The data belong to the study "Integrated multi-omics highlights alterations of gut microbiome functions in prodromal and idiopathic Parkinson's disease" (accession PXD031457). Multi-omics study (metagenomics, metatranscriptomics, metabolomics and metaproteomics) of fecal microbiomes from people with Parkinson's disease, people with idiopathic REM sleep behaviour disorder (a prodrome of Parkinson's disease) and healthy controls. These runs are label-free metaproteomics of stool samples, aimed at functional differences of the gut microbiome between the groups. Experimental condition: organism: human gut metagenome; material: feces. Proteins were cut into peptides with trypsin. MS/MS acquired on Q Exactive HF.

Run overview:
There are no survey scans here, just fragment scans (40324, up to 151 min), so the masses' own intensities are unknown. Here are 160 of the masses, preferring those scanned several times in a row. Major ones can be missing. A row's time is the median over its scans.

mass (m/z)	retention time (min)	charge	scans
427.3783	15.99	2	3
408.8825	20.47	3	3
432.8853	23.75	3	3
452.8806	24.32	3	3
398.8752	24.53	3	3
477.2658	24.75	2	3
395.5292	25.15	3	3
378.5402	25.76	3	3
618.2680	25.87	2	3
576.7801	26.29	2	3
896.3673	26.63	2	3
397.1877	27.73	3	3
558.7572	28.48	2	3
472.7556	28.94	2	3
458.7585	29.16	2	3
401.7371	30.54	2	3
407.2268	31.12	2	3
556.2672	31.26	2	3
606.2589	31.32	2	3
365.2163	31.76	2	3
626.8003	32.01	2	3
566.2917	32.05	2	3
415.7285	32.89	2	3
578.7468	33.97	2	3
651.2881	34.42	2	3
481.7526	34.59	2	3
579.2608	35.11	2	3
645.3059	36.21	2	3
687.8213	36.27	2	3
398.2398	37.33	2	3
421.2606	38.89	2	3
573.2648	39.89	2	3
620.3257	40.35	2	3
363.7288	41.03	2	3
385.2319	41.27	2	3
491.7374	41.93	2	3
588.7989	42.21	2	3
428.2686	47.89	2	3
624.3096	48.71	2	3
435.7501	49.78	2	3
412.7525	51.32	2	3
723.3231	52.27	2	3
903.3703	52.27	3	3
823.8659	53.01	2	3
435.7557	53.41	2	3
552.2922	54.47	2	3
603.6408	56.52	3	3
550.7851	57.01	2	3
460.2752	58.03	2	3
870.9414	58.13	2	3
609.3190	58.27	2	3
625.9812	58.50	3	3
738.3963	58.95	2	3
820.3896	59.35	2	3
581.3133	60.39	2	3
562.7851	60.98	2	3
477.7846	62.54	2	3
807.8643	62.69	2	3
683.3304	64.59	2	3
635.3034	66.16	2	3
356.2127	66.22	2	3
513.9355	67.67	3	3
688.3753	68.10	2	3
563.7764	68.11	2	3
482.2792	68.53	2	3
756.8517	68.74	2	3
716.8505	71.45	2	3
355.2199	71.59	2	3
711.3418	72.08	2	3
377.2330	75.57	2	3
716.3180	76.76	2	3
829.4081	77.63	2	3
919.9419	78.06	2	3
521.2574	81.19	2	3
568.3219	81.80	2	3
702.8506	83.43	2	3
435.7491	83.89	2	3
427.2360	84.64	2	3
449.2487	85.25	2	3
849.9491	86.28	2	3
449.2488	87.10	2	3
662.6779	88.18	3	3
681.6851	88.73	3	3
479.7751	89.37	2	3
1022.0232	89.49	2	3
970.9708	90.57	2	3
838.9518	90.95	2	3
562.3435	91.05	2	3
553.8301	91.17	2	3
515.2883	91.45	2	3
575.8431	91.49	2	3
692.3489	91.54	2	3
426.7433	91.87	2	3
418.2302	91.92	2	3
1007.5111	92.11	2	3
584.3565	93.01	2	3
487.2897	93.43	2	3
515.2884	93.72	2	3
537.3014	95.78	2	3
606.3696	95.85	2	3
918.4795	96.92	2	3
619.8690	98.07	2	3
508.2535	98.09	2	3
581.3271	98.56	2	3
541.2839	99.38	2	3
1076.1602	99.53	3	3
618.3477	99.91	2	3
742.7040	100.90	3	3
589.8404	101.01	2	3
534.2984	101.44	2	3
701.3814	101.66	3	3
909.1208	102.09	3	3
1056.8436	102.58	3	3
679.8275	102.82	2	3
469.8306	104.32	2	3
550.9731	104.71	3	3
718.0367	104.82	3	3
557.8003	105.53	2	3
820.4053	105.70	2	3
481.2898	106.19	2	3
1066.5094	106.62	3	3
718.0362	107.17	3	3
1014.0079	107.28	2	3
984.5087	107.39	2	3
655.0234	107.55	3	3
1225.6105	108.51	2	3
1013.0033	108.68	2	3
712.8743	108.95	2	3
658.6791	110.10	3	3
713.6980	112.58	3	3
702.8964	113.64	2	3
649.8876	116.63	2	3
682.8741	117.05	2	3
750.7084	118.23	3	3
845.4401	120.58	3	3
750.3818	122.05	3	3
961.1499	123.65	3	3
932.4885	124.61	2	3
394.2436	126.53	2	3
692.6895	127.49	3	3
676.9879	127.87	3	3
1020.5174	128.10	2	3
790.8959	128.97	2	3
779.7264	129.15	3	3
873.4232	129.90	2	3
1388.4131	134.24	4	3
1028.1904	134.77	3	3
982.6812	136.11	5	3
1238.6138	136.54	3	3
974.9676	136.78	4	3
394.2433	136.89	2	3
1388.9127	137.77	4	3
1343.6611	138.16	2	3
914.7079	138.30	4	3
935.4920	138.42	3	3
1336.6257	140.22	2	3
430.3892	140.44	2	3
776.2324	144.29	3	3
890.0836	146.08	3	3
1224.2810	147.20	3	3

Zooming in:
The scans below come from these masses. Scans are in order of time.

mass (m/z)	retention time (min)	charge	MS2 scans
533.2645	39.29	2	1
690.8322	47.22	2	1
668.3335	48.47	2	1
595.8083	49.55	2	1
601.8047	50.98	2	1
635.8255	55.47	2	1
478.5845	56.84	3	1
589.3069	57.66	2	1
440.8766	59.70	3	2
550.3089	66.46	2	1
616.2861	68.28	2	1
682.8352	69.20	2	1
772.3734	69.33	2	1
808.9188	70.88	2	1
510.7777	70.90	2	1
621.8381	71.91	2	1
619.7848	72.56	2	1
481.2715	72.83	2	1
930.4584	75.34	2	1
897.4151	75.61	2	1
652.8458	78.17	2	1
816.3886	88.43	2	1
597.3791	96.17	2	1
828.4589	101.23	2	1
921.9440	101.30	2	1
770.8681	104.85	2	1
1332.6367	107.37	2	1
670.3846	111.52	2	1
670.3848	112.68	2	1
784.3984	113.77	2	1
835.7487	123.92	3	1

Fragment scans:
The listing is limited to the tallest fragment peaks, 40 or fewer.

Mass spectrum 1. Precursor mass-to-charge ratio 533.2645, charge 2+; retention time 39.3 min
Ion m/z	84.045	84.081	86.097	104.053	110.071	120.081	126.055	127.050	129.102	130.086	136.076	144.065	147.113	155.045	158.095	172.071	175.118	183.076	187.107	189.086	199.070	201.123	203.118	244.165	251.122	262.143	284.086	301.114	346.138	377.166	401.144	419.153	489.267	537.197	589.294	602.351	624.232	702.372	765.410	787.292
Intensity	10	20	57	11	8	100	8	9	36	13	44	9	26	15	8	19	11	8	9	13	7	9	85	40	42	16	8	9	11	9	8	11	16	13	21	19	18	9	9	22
Assigned peaks: y1 +K = 147.113; y2 +P = 244.165; y5 +SSA = 489.267; y6 +L = 602.351; y7 +Y = 765.410; b2 +GN = 172.071; b3 +E = 301.114; y1-H2O = 129.102; y1-NH3 = 130.086; b2-NH3 = 155.045; b3-NH3 = 284.086; imm(E-H2O) = 84.045; imm(K-NH3) = 84.081; imm(L/I) = 86.097; imm(Y) = 136.076
First choice: GNEYLSSAPK
Confidence: 99%

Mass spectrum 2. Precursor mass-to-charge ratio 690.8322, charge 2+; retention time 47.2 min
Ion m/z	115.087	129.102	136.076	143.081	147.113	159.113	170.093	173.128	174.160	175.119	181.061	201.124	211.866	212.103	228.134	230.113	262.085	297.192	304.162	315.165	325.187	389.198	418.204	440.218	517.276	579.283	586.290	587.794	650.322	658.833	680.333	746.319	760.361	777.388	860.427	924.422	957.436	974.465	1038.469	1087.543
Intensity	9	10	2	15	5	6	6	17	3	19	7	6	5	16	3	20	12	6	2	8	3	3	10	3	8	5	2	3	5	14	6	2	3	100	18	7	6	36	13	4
Assigned peaks: y1 +R = 175.119; y2 +E = 304.162; y3 +N = 418.204; y4 +V = 517.276; y5 +Y = 680.333; y6 +P = 777.388; y6++ = 389.198; y7 +M[Oxidation] = 924.422; y8 +N = 1038.469; b2 +AA = 143.081; b3 +S = 230.113; y6-NH3 = 760.361; y7-CH4SO = 860.427; y8-CH4SO = 974.465; y9-CH4SO = 1087.543; b3-H2O = 212.103; b4-H2O = 325.187; b5-NH3 = 440.218; a2 = 115.087; p-CH4SO++ = 658.833; internal-SI-CO = 173.128; internal-SI = 201.124; internal-IN = 228.134; internal-NM[Oxidation] = 262.085; internal-SIN = 315.165; imm(Y) = 136.076
First choice: AASINM[Oxidation]PYVNER
Confidence: 99%

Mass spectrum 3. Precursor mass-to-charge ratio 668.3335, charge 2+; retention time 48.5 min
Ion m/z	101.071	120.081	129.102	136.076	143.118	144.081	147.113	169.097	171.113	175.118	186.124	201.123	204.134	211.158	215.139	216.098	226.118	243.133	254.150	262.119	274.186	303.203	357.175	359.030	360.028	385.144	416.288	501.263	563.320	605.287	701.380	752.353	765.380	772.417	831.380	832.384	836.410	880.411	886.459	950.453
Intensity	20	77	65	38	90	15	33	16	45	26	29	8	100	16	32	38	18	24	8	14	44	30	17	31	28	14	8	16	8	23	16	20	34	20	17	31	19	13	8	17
Assigned peaks: y1 +K = 147.113; y2 +G = 204.134; y3 +V = 303.203; y4 +L = 416.288; y5 +M[Oxidation] = 563.320; y7 +SD = 765.380; y8 +A = 836.410; y9 +N = 950.453; b2 +GI = 171.113; y1-H2O = 129.102; y2-H2O = 186.124; y7-CH4SO = 701.380; y8-CH4SO = 772.417; y9-CH4SO = 886.459; b3-H2O = 254.150; a2 = 143.118
First choice: GITNNASDM[Oxidation]LVGK
Confidence: 99%

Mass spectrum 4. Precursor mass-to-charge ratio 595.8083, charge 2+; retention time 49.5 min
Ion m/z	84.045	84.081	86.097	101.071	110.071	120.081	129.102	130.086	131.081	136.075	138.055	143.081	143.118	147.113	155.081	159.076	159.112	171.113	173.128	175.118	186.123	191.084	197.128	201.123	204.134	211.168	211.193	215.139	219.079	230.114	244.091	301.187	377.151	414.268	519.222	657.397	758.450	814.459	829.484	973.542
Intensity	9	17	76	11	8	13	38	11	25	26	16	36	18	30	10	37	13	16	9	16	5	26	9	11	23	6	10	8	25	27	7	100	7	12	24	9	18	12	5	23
Assigned peaks: y1 +K = 147.113; y2 +G = 204.134; y3 +P = 301.187; y4 +L = 414.268; y8 = 814.459; b2 +SA = 159.076; b3 +A = 230.114; b4 +M[Oxidation] = 377.151; y1-H2O = 129.102; y1-NH3 = 130.086; y2-H2O = 186.123; a2 = 131.081; internal-AA = 143.081; internal-PG = 155.081; internal-AM[Oxidation]-CO = 191.084; internal-AM[Oxidation] = 219.079; imm(E-H2O) = 84.045; imm(K-NH3) = 84.081; imm(L/I) = 86.097
First choice: SAAM[Oxidation]ASEILPGK
Confidence: 99%

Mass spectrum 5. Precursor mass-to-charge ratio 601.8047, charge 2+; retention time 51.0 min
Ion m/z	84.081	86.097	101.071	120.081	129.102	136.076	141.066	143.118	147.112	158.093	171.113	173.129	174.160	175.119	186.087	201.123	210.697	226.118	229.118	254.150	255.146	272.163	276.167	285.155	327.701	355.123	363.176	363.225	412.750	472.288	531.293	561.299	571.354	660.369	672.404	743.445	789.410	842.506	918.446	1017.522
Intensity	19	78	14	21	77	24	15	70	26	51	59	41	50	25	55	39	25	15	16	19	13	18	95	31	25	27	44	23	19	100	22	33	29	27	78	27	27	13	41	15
Assigned peaks: y1 +R = 175.119; y2 +T = 276.167; y5 +GID = 561.299; y6 +V = 660.369; y7 +E = 789.410; y8 +E = 918.446; y9 +V = 1017.522; b2 +NA = 186.087; b3 +V = 285.155; a2 = 158.093; imm(L/I) = 86.097
First choice: NAVEEVGIDTR
Confidence: 98%

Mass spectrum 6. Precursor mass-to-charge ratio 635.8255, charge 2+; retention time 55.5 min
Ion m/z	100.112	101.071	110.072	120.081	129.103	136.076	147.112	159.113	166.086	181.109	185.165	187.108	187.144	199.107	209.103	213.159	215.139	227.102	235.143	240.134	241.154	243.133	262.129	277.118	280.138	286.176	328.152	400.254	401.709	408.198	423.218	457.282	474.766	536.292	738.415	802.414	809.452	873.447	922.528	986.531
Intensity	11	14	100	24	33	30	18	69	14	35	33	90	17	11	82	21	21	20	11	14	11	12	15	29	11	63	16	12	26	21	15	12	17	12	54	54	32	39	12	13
Assigned peaks: y1 +F = 166.086; b2 +HA = 209.103; b3 +A = 280.138; b4 +Q = 408.198; b5 +K = 536.292; y2-H2O = 277.118; b3-H2O = 262.129; b8-H2O++ = 423.218; a2 = 181.109; internal-PET = 328.152; imm(Q) = 101.071; imm(H) = 110.072; imm(F) = 120.081
First choice: HAAQKPETLEF
Confidence: 99%
Probable co-eluting peptide: SVVIAPTM[Oxidation]GPGVK/2 at m/z 636.36, with y1 = 147.112; b2 = 187.108; b3 = 286.176; y4 = 400.254; y5 = 457.282; y8 = 802.414; y9 = 873.447; y10 = 986.531

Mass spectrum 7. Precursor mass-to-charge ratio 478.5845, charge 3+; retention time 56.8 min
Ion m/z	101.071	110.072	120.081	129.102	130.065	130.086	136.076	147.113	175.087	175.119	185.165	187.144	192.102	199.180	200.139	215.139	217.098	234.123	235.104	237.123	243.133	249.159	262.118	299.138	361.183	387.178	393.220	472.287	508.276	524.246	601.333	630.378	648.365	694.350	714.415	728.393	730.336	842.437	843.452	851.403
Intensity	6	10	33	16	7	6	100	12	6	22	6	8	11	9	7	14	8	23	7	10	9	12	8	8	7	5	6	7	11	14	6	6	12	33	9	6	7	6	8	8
Assigned peaks: y1 +R = 175.119; y6 = 648.365; y7++ +H = 393.220; y8 +G = 842.437; y4-H2O = 472.287; y6-H2O = 630.378; a2 = 237.123; imm(H) = 110.072; imm(Y) = 136.076
First choice: YTLVDGHSATTLR
Confidence: 90%

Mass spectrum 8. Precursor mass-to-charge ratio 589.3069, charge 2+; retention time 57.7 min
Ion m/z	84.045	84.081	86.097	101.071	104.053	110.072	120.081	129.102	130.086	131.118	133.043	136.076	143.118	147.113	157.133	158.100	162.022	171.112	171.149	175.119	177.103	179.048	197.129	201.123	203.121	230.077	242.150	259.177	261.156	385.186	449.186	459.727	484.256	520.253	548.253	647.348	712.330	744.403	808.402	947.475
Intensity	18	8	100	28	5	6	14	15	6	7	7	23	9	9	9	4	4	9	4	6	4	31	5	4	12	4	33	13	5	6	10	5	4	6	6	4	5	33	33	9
Assigned peaks: y1 +K = 147.113; y2 +N = 261.156; y7 = 808.402; b3 +AGL = 242.150; y1-H2O = 129.102; y1-NH3 = 130.086; y6-CH4SO = 647.348; y7-CH4SO = 744.403; a2 = 101.071; internal-GL-CO = 143.118; internal-GL = 171.112; internal-PGFM[Oxidation] = 449.186; internal-PGFM[Oxidation]V = 548.253; imm(Q-NH3) = 84.045; imm(K-NH3) = 84.081; imm(L/I) = 86.097; imm(M) = 104.053; imm(F) = 120.081
First choice: AGLQPGFM[Oxidation]VNK
Confidence: 90%

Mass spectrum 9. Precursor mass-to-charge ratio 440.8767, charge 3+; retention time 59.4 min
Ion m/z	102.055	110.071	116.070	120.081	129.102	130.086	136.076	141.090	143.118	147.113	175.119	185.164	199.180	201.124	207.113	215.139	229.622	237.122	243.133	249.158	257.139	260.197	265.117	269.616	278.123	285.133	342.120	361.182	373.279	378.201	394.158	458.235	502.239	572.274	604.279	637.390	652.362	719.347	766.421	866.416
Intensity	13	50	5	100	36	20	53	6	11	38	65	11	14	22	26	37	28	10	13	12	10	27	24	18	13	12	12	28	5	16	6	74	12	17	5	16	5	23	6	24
Assigned peaks: y1 +R = 175.119; y3 +AD = 361.182; y4 +P = 458.235; y4++ = 229.622; y5 +N = 572.274; y6 +F = 719.347; y7 +F = 866.416; y8++ +H = 502.239; a2 = 143.118; internal-HF-CO = 257.139; internal-HF = 285.133; internal-GM[Oxidation]H = 342.120; imm(H) = 110.071; imm(F) = 120.081
First choice: IGM[Oxidation]HFFNPADR
Confidence: 99%

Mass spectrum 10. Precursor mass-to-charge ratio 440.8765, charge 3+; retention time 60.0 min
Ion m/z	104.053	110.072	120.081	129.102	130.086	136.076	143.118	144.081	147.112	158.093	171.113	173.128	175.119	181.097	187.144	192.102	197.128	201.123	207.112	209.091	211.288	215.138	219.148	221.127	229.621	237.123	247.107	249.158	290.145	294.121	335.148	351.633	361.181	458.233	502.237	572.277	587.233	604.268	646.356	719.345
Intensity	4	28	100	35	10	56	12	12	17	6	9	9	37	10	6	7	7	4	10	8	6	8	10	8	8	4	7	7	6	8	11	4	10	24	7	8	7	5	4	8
Same precursor as scan 9. The peaks in common include that scan's y1, y3, y4, y4++, y5, y6 and y8++.
Assigned peaks: y1 +R = 175.119; y2 +D = 290.145; y3 +A = 361.181; y3++ = 181.097; y4 +P = 458.233; y4++ = 229.621; y5 +N = 572.277; y6 +F = 719.345; y8++ +HF = 502.237; y10++ +GM[Oxidation] = 604.268; b2 +IG = 171.113; y1-NH3 = 158.093; a2 = 143.118; imm(M) = 104.053; imm(H) = 110.072; imm(F) = 120.081
First choice: IGM[Oxidation]HFFNPADR
Confidence: 99%

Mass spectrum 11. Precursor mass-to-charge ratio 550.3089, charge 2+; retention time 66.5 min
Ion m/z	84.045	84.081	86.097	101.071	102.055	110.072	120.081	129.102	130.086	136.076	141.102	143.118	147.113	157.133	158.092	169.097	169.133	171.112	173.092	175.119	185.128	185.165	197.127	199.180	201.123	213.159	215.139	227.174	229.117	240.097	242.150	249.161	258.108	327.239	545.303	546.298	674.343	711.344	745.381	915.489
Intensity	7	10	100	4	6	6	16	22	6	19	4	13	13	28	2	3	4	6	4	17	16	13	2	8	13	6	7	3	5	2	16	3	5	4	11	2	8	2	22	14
Assigned peaks: y1 +R = 175.119; y5 = 545.303; y6 +E = 674.343; y7 +A = 745.381; y9 +GI = 915.489; b2 +AL = 185.128; b3 +G = 242.150; y1-NH3 = 158.092; a2 = 157.133; internal-LG-CO = 143.118; internal-LG = 171.112; internal-AEG-H2O = 240.097; internal-AEG = 258.108; imm(E-H2O) = 84.045; imm(L/I) = 86.097; imm(E) = 102.055; y5 M+1 = 546.298
First choice: ALGIAEGALER
Confidence: 99%

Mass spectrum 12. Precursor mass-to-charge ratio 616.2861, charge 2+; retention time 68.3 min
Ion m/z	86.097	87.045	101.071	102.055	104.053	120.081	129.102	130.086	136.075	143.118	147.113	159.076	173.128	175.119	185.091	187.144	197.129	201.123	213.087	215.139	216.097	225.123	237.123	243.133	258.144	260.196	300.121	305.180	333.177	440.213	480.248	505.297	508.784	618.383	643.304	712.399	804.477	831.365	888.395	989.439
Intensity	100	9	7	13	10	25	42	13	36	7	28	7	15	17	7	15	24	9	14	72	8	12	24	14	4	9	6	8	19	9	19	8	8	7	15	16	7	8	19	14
Assigned peaks: y1 +K = 147.113; y3 +GE = 333.177; y4 +F = 480.248; y5 +Y = 643.304; y7 +GM = 831.365; y8 +G = 888.395; y9 +T = 989.439; b2 +EL = 243.133; y1-H2O = 129.102; y1-NH3 = 130.086; y2-H2O = 258.144; b2-H2O = 225.123; b5-H2O = 440.213; a1 = 102.055; a2 = 215.139; internal-TG = 159.076; internal-TGG = 216.097; imm(L/I) = 86.097; imm(M) = 104.053; imm(F) = 120.081; imm(Y) = 136.075
First choice: ELTGGMYFGEK
Confidence: 99%

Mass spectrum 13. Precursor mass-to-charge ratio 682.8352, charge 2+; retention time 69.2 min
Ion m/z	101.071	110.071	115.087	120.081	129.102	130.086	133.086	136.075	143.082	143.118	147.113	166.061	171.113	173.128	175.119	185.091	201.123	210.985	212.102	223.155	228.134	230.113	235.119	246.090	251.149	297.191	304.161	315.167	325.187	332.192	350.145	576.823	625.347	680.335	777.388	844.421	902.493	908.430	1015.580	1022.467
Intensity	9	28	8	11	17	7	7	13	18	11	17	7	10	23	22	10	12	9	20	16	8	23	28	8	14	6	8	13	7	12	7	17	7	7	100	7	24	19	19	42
Compared with scan 2, the neutral mass is about 15.99 Da lighter. The peaks in common include scan 2's b2, b3, y1, y2, y5 and y6. Moved by the same mass: scan 2's y7 to 908.430, y8 to 1022.467.
Assigned peaks: y1 +R = 175.119; y2 +E = 304.161; y5 +YVN = 680.335; y6 +P = 777.388; y7 +M = 908.430; y8 +N = 1022.467; b2 +AA = 143.082; b3 +S = 230.113; b3-H2O = 212.102; b4-H2O = 325.187; a2 = 115.087; internal-SI-CO = 173.128; internal-SI = 201.123; internal-IN = 228.134; internal-NM = 246.090; internal-SIN = 315.167; imm(Y) = 136.075
First choice: AASINMPYVNER
Confidence: 99%

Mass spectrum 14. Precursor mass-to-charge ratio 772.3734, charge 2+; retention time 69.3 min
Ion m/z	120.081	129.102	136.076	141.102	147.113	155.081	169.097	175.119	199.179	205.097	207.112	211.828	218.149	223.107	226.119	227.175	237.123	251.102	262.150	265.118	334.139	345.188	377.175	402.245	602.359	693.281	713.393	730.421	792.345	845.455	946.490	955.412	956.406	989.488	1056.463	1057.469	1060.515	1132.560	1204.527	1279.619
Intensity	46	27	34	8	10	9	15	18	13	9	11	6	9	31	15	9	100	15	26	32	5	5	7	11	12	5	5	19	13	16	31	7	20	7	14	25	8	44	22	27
Assigned peaks: y1 +R = 175.119; y2 +S = 262.150; y3 +D = 377.175; y6 +NSD = 693.281; y7 +V = 792.345; y8 +Y = 955.412; y9 +T = 1056.463; internal-GPA = 226.119; imm(F) = 120.081; imm(Y) = 136.076; y8 M+1 = 956.406; y9 M+1 = 1057.469
First choice: IGPAFTYVNSDDSR isolated at M+2
Confidence: 90%

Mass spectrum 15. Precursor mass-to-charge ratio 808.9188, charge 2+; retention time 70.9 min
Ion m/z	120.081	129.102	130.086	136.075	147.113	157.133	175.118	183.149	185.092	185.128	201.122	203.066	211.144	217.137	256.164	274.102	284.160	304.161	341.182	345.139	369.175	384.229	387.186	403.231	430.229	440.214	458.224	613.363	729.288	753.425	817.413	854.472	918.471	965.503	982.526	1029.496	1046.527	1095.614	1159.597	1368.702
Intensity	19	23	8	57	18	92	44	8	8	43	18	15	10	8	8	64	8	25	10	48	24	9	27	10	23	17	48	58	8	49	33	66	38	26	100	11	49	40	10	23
Assigned peaks: y1 +R = 175.118; y2 +E = 304.161; y3 +V = 403.231; y5 +PL = 613.363; y7 +GM[Oxidation] = 817.413; y8 +T = 918.471; y9 +Q = 1046.527; b2 +AI = 185.128; b4 +SD = 387.186; b5 +A = 458.224; y7-CH4SO = 753.425; y8-CH4SO = 854.472; y9-CH4SO = 982.526; y9-NH3 = 1029.496; y10-CH4SO = 1095.614; y13-CH4SO = 1368.702; b4-H2O = 369.175; b5-H2O = 440.214; a2 = 157.133; a5 = 430.229; internal-PL-CO = 183.149; internal-IS = 201.122; internal-SD = 203.066; internal-PL = 211.144; internal-SDA = 274.102
First choice: AISDAIQTGM[Oxidation]PLVER
Confidence: 99%

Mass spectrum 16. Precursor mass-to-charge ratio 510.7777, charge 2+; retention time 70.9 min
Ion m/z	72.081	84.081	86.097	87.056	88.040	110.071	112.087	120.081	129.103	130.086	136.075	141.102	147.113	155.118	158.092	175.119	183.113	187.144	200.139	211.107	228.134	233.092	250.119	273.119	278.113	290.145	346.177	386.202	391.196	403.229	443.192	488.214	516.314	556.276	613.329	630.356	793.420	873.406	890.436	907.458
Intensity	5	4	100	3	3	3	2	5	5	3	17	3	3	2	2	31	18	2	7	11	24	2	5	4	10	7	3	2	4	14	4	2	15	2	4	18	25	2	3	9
Assigned peaks: y1 +R = 175.119; y2 +D = 290.145; y3 +L = 403.229; y4 +L = 516.314; y5 +N = 630.356; y6 +Y = 793.420; y7 +N = 907.458; b2 +LN = 228.134; b3 +Y = 391.196; y1-NH3 = 158.092; y2-NH3 = 273.119; y3-NH3 = 386.202; y5-NH3 = 613.329; y7-NH3 = 890.436; b2-NH3 = 211.107; b4-NH3 = 488.214; a2 = 200.139; internal-NY-CO = 250.119; internal-NY = 278.113; imm(L/I) = 86.097; imm(N) = 87.056; imm(D) = 88.040; imm(R-NH3) = 112.087; imm(Y) = 136.075
First choice: LNYNLLDR
Confidence: 99%

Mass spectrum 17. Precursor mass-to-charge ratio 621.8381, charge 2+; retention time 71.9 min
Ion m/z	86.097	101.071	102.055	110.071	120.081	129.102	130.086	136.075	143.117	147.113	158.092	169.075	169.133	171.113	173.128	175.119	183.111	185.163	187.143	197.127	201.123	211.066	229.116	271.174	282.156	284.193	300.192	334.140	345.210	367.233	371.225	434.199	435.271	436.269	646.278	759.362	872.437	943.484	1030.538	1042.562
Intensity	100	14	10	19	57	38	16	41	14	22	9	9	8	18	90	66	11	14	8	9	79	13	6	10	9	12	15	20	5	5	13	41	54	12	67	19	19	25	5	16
Assigned peaks: y1 +R = 175.119; y4 +SGD = 434.199; y6 +PD = 646.278; y7 +L = 759.362; y9 +AL = 943.484; b2 +TV = 201.123; b3 +V = 300.192; b4 +A = 371.225; y1-NH3 = 158.092; b2-H2O = 183.111; a2 = 173.128; internal-VA-CO = 143.117; internal-VA = 171.113; internal-VAL = 284.193; imm(L/I) = 86.097
First choice: TVVALLPDSGDR
Confidence: 99%

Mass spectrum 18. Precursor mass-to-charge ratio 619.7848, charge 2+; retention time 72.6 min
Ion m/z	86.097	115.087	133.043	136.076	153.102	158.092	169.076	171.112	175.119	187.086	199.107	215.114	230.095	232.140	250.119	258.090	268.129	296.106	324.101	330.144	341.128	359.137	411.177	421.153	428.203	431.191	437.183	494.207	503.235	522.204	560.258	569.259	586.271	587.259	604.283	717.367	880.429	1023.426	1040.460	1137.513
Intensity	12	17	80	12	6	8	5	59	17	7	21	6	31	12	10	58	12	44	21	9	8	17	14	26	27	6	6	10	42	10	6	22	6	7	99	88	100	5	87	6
Assigned peaks: y1 +R = 175.119; y2 +G = 232.140; y5 +T[Formyl]GW = 604.283; y6 +I = 717.367; y7 +Y = 880.429; y8 +C[Carbamidomethyl] = 1040.460; y9 +P = 1137.513; y9++ = 569.259; b2 +TP = 199.107; b3 +C[Carbamidomethyl] = 359.137; b4 +Y = 522.204; y1-NH3 = 158.092; y2-NH3 = 215.114; y5-H2O = 586.271; y5-NH3 = 587.259; y8-NH3 = 1023.426; y9-H2O++ = 560.258; b3-H2O = 341.128; a2 = 171.112; a4 = 494.207; internal-PC[Carbamidomethyl]-CO = 230.095; internal-PC[Carbamidomethyl] = 258.090; internal-C[Carbamidomethyl]Y-CO = 296.106; internal-C[Carbamidomethyl]Y = 324.101; internal-PC[Carbamidomethyl]Y = 421.153; internal-C[Carbamidomethyl]YI = 437.183; imm(L/I) = 86.097; imm(C(cam)) = 133.043; imm(Y) = 136.076
First choice: TPC[Carbamidomethyl]YIT[Formyl]GWGR
Confidence: 25%

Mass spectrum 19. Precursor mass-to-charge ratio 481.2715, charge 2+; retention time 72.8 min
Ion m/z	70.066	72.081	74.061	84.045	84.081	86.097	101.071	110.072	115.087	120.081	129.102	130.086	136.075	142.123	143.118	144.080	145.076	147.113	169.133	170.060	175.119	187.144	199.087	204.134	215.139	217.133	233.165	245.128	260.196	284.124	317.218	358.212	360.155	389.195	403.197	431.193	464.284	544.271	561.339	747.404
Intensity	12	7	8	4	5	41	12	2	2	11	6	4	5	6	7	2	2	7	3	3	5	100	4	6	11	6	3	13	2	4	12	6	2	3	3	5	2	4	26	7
Assigned peaks: y1 +K = 147.113; y2 +G = 204.134; y3 +L = 317.218; y4 +F = 464.284; y5 +P = 561.339; y7 +AD = 747.404; b2 +TI = 215.139; y1-H2O = 129.102; y1-NH3 = 130.086; a1 = 74.061; a2 = 187.144; internal-PF-CO = 217.133; internal-PF = 245.128; internal-ADP = 284.124; internal-PFL = 358.212; internal-DPF = 360.155; internal-ADPF = 431.193; imm(P) = 70.066; imm(K-NH3) = 84.081; imm(L/I) = 86.097; imm(F) = 120.081
First choice: TIADPFLGK
Confidence: 99%

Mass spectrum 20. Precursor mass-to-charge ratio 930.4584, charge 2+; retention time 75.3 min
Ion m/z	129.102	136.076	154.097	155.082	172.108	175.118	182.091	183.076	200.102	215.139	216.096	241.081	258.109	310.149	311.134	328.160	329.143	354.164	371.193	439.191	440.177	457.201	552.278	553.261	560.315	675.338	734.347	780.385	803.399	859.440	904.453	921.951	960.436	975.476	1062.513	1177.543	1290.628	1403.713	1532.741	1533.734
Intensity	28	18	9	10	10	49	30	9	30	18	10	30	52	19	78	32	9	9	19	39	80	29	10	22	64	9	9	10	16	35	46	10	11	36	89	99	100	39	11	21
Assigned peaks: y1 +R = 175.118; y5 = 560.315; y6 +D = 675.338; y7 +Q = 803.399; y8 +T = 904.453; y9 +A = 975.476; y10 +S = 1062.513; y11 +D = 1177.543; y12 +L = 1290.628; y13 +I = 1403.713; y14 +E = 1532.741; b2 +QA = 200.102; b3 +Q = 328.160; b4 +E = 457.201; b2-H2O = 182.091; b2-NH3 = 183.076; b3-H2O = 310.149; b3-NH3 = 311.134; b4-H2O = 439.191; b4-NH3 = 440.177; b5-H2O = 552.278; b5-NH3 = 553.261; b7-H2O = 780.385; a2 = 172.108; p-NH3++ = 921.951; internal-QE = 258.109; internal-AQE = 329.143; internal-QEI = 371.193
First choice: QAQEILDSATQDANSIR
Confidence: 99%

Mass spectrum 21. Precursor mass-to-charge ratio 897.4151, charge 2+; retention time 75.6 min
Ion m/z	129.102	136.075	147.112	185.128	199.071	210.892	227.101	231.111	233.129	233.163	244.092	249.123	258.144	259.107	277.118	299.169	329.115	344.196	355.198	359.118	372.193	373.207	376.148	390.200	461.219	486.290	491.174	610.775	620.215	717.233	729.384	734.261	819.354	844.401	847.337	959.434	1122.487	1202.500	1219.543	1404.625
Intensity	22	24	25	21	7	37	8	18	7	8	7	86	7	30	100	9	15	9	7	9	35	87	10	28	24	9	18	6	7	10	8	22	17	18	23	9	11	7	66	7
Assigned peaks: y1 +K = 147.112; y3 +PE = 373.207; y4 +L = 486.290; y7 +DEN = 844.401; y8 +D = 959.434; y9 +Y = 1122.487; y10 +P = 1219.543; y12 +AN = 1404.625; b2 +EF = 277.118; b3 +I = 390.200; y1-H2O = 129.102; y2-H2O = 258.144; y3-H2O = 355.198; b2-H2O = 259.107; b3-H2O = 372.193; a2 = 249.123; internal-IA = 185.128; internal-PE = 227.101; internal-EN = 244.092; internal-IAN = 299.169; internal-DEN = 359.118; internal-PYD = 376.148; internal-PYDD = 491.174; internal-PYDDE = 620.215; internal-PYDDEN = 734.261; imm(Y) = 136.075
First choice: EFIANPYDDENLPEK
Confidence: 99%

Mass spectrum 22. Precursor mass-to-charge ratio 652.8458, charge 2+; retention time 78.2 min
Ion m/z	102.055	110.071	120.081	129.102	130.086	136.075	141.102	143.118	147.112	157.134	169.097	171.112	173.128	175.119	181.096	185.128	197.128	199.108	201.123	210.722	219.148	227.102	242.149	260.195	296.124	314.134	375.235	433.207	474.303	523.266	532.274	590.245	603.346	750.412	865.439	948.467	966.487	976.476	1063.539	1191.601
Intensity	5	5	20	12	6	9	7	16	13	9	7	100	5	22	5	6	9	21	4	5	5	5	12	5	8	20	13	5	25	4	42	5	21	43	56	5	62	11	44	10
Assigned peaks: y1 +R = 175.119; y3 +TV = 375.235; y4 +V = 474.303; y5 +E = 603.346; y6 +F = 750.412; y7 +D = 865.439; y8 +T = 966.487; y9 +P = 1063.539; y9++ = 532.274; y11 +GA = 1191.601; b2 +LG = 171.112; b3 +A = 242.149; y9-H2O++ = 523.266; a2 = 143.118; internal-AP-CO = 141.102; internal-AP = 169.097; internal-VT-CO = 173.128; internal-PT-H2O = 181.096; internal-PT = 199.108; internal-VT = 201.123; internal-PTD-H2O = 296.124; internal-PTD = 314.134; internal-PTDFE = 590.245; imm(E) = 102.055; imm(F) = 120.081
First choice: LGAPTDFEVTVR
Confidence: 99%

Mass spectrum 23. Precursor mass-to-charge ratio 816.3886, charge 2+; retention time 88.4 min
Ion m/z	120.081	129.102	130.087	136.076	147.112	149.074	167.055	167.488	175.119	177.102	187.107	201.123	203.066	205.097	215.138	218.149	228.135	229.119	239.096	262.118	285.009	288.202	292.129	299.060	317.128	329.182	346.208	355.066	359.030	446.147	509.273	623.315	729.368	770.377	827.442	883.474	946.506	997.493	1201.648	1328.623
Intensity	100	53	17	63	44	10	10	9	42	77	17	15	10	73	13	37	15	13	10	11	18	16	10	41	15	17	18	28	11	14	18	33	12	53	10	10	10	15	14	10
Assigned peaks: y1 +K = 147.112; y2 +A = 218.149; y3 +Q = 346.208; y4 +Y = 509.273; y5 +N = 623.315; y6 +F = 770.377; y7 +I = 883.474; y8 +N = 997.493; y11 +SDE = 1328.623; b2 +GF = 205.097; y1-H2O = 129.102; y1-NH3 = 130.087; y2-NH3 = 201.123; y3-NH3 = 329.182; a2 = 177.102; internal-VS = 187.107; internal-SD = 203.066; internal-NI = 228.135; internal-FN = 262.118; internal-YQ = 292.129; internal-SDEN = 446.147; imm(F) = 120.081; imm(Y) = 136.076
First choice: GFVSDENIFNYQAK
Confidence: 99%

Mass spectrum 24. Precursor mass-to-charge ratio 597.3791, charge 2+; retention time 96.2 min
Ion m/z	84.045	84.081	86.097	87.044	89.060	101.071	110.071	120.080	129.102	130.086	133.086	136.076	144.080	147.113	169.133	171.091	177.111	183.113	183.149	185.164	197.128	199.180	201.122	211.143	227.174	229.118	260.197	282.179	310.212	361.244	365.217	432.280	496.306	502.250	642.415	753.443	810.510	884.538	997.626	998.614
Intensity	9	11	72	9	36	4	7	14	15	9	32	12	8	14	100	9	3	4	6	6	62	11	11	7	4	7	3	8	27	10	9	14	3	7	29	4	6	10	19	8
Assigned peaks: y1 +K = 147.113; y2 +L = 260.197; y3 +T = 361.244; y4 +A = 432.280; y6 +PI = 642.415; y8 +LE = 884.538; y9 +L = 997.626; b2 +PV = 197.128; b3 +L = 310.212; y1-H2O = 129.102; y1-NH3 = 130.086; y7-H2O = 753.443; a2 = 169.133; internal-PI-CO = 183.149; internal-LL-CO = 199.180; internal-PI = 211.143; internal-LL = 227.174; internal-PIA = 282.179; internal-PIATL = 496.306; imm(E-H2O) = 84.045; imm(K-NH3) = 84.081; imm(L/I) = 86.097; y9 M+1 = 998.614
First choice: PVLLEPIATLK
Confidence: 99%

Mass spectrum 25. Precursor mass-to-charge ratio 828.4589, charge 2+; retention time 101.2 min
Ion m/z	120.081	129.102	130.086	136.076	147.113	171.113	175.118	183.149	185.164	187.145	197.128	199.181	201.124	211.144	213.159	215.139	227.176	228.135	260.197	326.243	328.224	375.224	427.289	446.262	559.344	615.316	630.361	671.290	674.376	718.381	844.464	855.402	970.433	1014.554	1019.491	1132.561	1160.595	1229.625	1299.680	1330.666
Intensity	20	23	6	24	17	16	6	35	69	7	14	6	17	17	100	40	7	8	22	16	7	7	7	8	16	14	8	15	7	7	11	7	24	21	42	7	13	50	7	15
Assigned peaks: y1 +K = 147.113; y2 +I = 260.197; y3 +D = 375.224; y4 +A = 446.262; y5 +L = 559.344; y6 +D = 674.376; y9 +SEE = 1019.491; y11 +PI = 1229.625; y11++ = 615.316; y12 +T = 1330.666; b2 +VL = 213.159; b3 +I = 326.243; b4 +T = 427.289; y1-H2O = 129.102; y1-NH3 = 130.086; a2 = 185.164; internal-PI-CO = 183.149; internal-IT-CO = 187.145; internal-IT-H2O = 197.128; internal-LI-CO = 199.181; internal-IS = 201.124; internal-PI = 211.144; internal-IT = 215.139; internal-LI = 227.176; internal-LIT = 328.224; internal-PISEED = 671.290
First choice: VLITPISEEDLADIK
Confidence: 99%

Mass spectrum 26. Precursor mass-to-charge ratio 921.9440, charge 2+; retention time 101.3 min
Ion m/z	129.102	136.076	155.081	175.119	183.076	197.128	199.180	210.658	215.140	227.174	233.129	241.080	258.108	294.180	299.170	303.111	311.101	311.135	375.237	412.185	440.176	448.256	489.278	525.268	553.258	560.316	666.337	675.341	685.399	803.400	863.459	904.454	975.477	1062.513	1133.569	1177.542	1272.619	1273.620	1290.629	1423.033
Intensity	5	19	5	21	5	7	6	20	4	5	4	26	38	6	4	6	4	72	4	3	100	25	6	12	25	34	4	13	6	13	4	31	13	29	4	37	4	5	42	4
Relative to scan 20, the neutral mass is about 17.03 Da lighter. Recurring here: that scan's y5, y6, y7, y8, y9, y10, y11 and y12. Moved by the same mass: scan 20's b2 to 183.076, b3 to 311.135, b4 to 440.176.
Assigned peaks: y1 +R = 175.119; y3 +SI = 375.237; y4 +N = 489.278; y5 +A = 560.316; y6 +D = 675.341; y7 +Q = 803.400; y8 +T = 904.454; y9 +A = 975.477; y10 +S = 1062.513; y11 +D = 1177.542; y12 +L = 1290.629; b2 +[Gln->pyro-Glu]-QA = 183.076; b3 +Q = 311.135; b4 +E = 440.176; b5 +I = 553.258; b6 +L = 666.337; y12-H2O = 1272.619; y12-NH3 = 1273.620; a2 = 155.081; a4 = 412.185; a5 = 525.268; internal-IL-CO = 199.180; internal-IL = 227.174; internal-QE = 258.108
First choice: [Gln->pyro-Glu]-QAQEILDSATQDANSIR
Confidence: 99%

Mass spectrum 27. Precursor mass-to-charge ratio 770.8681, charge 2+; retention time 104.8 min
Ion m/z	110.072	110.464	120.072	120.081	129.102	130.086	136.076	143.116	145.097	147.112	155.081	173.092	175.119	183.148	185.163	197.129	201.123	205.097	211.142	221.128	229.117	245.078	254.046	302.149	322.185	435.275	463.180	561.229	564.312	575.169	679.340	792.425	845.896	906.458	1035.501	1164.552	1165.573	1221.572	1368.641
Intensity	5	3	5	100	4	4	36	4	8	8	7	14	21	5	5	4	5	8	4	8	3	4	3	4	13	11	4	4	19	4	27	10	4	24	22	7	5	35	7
Assigned peaks: y1 +R = 175.119; y2 +F = 322.185; y3 +L = 435.275; y4 +E = 564.312; y5 +D = 679.340; y6 +I = 792.425; y7 +N = 906.458; y8 +E = 1035.501; y9 +E = 1164.552; y10 +G = 1221.572; y11 +F = 1368.641; b2 +AT = 173.092; b2-H2O = 155.081; b3-H2O = 302.149; a2 = 145.097; internal-ID-CO = 201.123; internal-FG = 205.097; internal-ID = 229.117; internal-DE = 245.078; internal-FGEE = 463.180; imm(F) = 120.081; y9 M+1 = 1165.573
First choice: ATFGEENIDELFR
Confidence: 99%

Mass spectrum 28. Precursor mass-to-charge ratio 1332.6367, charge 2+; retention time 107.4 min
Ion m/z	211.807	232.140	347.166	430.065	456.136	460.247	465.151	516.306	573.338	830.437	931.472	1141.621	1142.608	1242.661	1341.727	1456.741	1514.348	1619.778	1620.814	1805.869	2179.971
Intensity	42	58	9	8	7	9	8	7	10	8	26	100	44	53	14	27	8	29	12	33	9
Assigned peaks: none made
First choice: unassigned

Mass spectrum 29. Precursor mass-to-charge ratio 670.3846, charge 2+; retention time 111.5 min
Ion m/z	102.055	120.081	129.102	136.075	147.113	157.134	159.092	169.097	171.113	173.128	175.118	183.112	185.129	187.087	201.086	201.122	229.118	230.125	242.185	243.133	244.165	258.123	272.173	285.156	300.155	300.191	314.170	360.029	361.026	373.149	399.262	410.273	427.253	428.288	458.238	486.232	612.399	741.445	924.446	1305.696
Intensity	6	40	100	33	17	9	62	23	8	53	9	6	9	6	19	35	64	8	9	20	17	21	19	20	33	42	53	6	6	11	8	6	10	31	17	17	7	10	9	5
Assigned peaks: y3 +PAL = 300.191; y4 +K = 428.288; y6 +AI = 612.399; y7 +E = 741.445; b2 +ID = 229.118; b3 +A = 300.155; b4 +W = 486.232; y2-H2O = 185.129; y4-H2O = 410.273; a2 = 201.122; a4 = 458.238; internal-IEA = 314.170; internal-DAW = 373.149; internal-IEAI = 427.253; imm(E) = 102.055; imm(W) = 159.092; b2 M+1 = 230.125
First choice: IDAWIEAIKPAL
Confidence: 50%
Other contenders: IDAWLEAIKPAL (50%)
These differ only by I and L, which have the same mass.

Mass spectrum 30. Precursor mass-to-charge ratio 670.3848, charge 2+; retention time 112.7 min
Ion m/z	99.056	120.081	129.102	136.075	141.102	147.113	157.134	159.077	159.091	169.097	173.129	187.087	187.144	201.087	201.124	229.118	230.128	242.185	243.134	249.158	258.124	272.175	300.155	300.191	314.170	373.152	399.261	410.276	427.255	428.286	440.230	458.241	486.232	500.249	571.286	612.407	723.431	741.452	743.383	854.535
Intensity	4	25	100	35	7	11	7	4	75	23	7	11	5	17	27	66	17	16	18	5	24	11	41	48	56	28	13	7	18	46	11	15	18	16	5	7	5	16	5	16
Assigned peaks: y3 +PAL = 300.191; y4 +K = 428.286; y6 +AI = 612.407; y7 +E = 741.452; y8 +I = 854.535; b2 +ID = 229.118; b3 +A = 300.155; b4 +W = 486.232; y4-H2O = 410.276; a2 = 201.124; a4 = 458.241; internal-PA-CO = 141.102; internal-PA = 169.097; internal-EA = 201.087; internal-AW-CO = 230.128; internal-IK = 242.185; internal-IE = 243.134; internal-AW = 258.124; internal-IEA = 314.170; internal-DAW = 373.152; internal-IEAI = 427.255; internal-AWIE = 500.249; imm(W) = 159.091
First choice: IDAWIEAIKPAL
Confidence: 50%
Other contenders: IDAWLEAIKPAL (50%)
These differ only by I and L, which have the same mass.

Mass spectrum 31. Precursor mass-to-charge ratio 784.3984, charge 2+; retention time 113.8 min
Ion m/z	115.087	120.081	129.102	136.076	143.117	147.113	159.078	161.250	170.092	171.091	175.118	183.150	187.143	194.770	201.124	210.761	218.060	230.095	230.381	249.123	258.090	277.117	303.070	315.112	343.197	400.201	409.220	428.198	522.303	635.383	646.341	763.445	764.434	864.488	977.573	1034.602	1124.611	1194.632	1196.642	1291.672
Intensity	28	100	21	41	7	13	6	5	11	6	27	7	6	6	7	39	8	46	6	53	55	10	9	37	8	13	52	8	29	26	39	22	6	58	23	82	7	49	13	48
Assigned peaks: y1 +R = 175.118; y3 +SF = 409.220; y4 +I = 522.303; y5 +L = 635.383; y6 +Q = 763.445; y7 +T = 864.488; y8 +L = 977.573; y9 +G = 1034.602; y10 +C[Carbamidomethyl] = 1194.632; y11 +P = 1291.672; y11++ = 646.341; b2 +FE = 277.117; a2 = 249.123; internal-IS = 201.124; internal-C[Carbamidomethyl]G = 218.060; internal-PC[Carbamidomethyl]-CO = 230.095; internal-PC[Carbamidomethyl] = 258.090; internal-PC[Carbamidomethyl]G = 315.112; internal-LTQ = 343.197; internal-PC[Carbamidomethyl]GL = 428.198; imm(F) = 120.081
First choice: FEPC[Carbamidomethyl]GLTQLISFR
Confidence: 99%

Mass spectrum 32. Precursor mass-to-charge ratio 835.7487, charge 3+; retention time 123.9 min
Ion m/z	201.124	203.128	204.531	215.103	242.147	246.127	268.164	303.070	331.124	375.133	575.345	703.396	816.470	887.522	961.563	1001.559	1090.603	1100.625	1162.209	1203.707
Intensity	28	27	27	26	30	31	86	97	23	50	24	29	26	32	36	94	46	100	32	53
Assigned peaks: y5 = 575.345; y6 +Q = 703.396; y7 +L = 816.470; y8 +A = 887.522; y9 +N = 1001.559; y10 +V = 1100.625; b2 +VD = 215.103; b3 +C[Carbamidomethyl] = 375.133; internal-TV = 201.124; internal-LQ = 242.147; internal-TDN = 331.124
First choice: VDC[Carbamidomethyl]LC[Carbamidomethyl]NLTDNTVVNALQTVLDK
Confidence: 90%

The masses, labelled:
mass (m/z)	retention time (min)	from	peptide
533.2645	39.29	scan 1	GNEYLSSAPK
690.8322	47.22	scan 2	AASINM[Oxidation]PYVNER
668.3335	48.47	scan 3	GITNNASDM[Oxidation]LVGK
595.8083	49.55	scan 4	SAAM[Oxidation]ASEILPGK
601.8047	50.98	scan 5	NAVEEVGIDTR
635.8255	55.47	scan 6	HAAQKPETLEF
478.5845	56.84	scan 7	YTLVDGHSATTLR
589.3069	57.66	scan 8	AGLQPGFM[Oxidation]VNK
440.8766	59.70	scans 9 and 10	IGM[Oxidation]HFFNPADR
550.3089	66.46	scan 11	ALGIAEGALER
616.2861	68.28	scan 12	ELTGGMYFGEK
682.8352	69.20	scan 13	AASINMPYVNER
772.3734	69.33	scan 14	IGPAFTYVNSDDSR isolated at M+2
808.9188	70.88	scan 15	AISDAIQTGM[Oxidation]PLVER
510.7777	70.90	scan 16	LNYNLLDR
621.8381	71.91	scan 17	TVVALLPDSGDR
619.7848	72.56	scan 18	TPC[Carbamidomethyl]YIT[Formyl]GWGR (only a guess)
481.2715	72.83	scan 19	TIADPFLGK
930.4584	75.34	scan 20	QAQEILDSATQDANSIR
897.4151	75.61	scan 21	EFIANPYDDENLPEK
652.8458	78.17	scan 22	LGAPTDFEVTVR
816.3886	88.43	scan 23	GFVSDENIFNYQAK
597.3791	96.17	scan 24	PVLLEPIATLK
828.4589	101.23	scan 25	VLITPISEEDLADIK
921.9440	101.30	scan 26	[Gln->pyro-Glu]-QAQEILDSATQDANSIR
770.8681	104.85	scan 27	ATFGEENIDELFR
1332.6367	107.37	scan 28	not assigned
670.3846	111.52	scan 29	IDAWIEAIKPAL (I or L uncertain)
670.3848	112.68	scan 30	IDAWIEAIKPAL (I or L uncertain)
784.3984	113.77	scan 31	FEPC[Carbamidomethyl]GLTQLISFR
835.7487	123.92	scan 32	VDC[Carbamidomethyl]LC[Carbamidomethyl]NLTDNTVVNALQTVLDK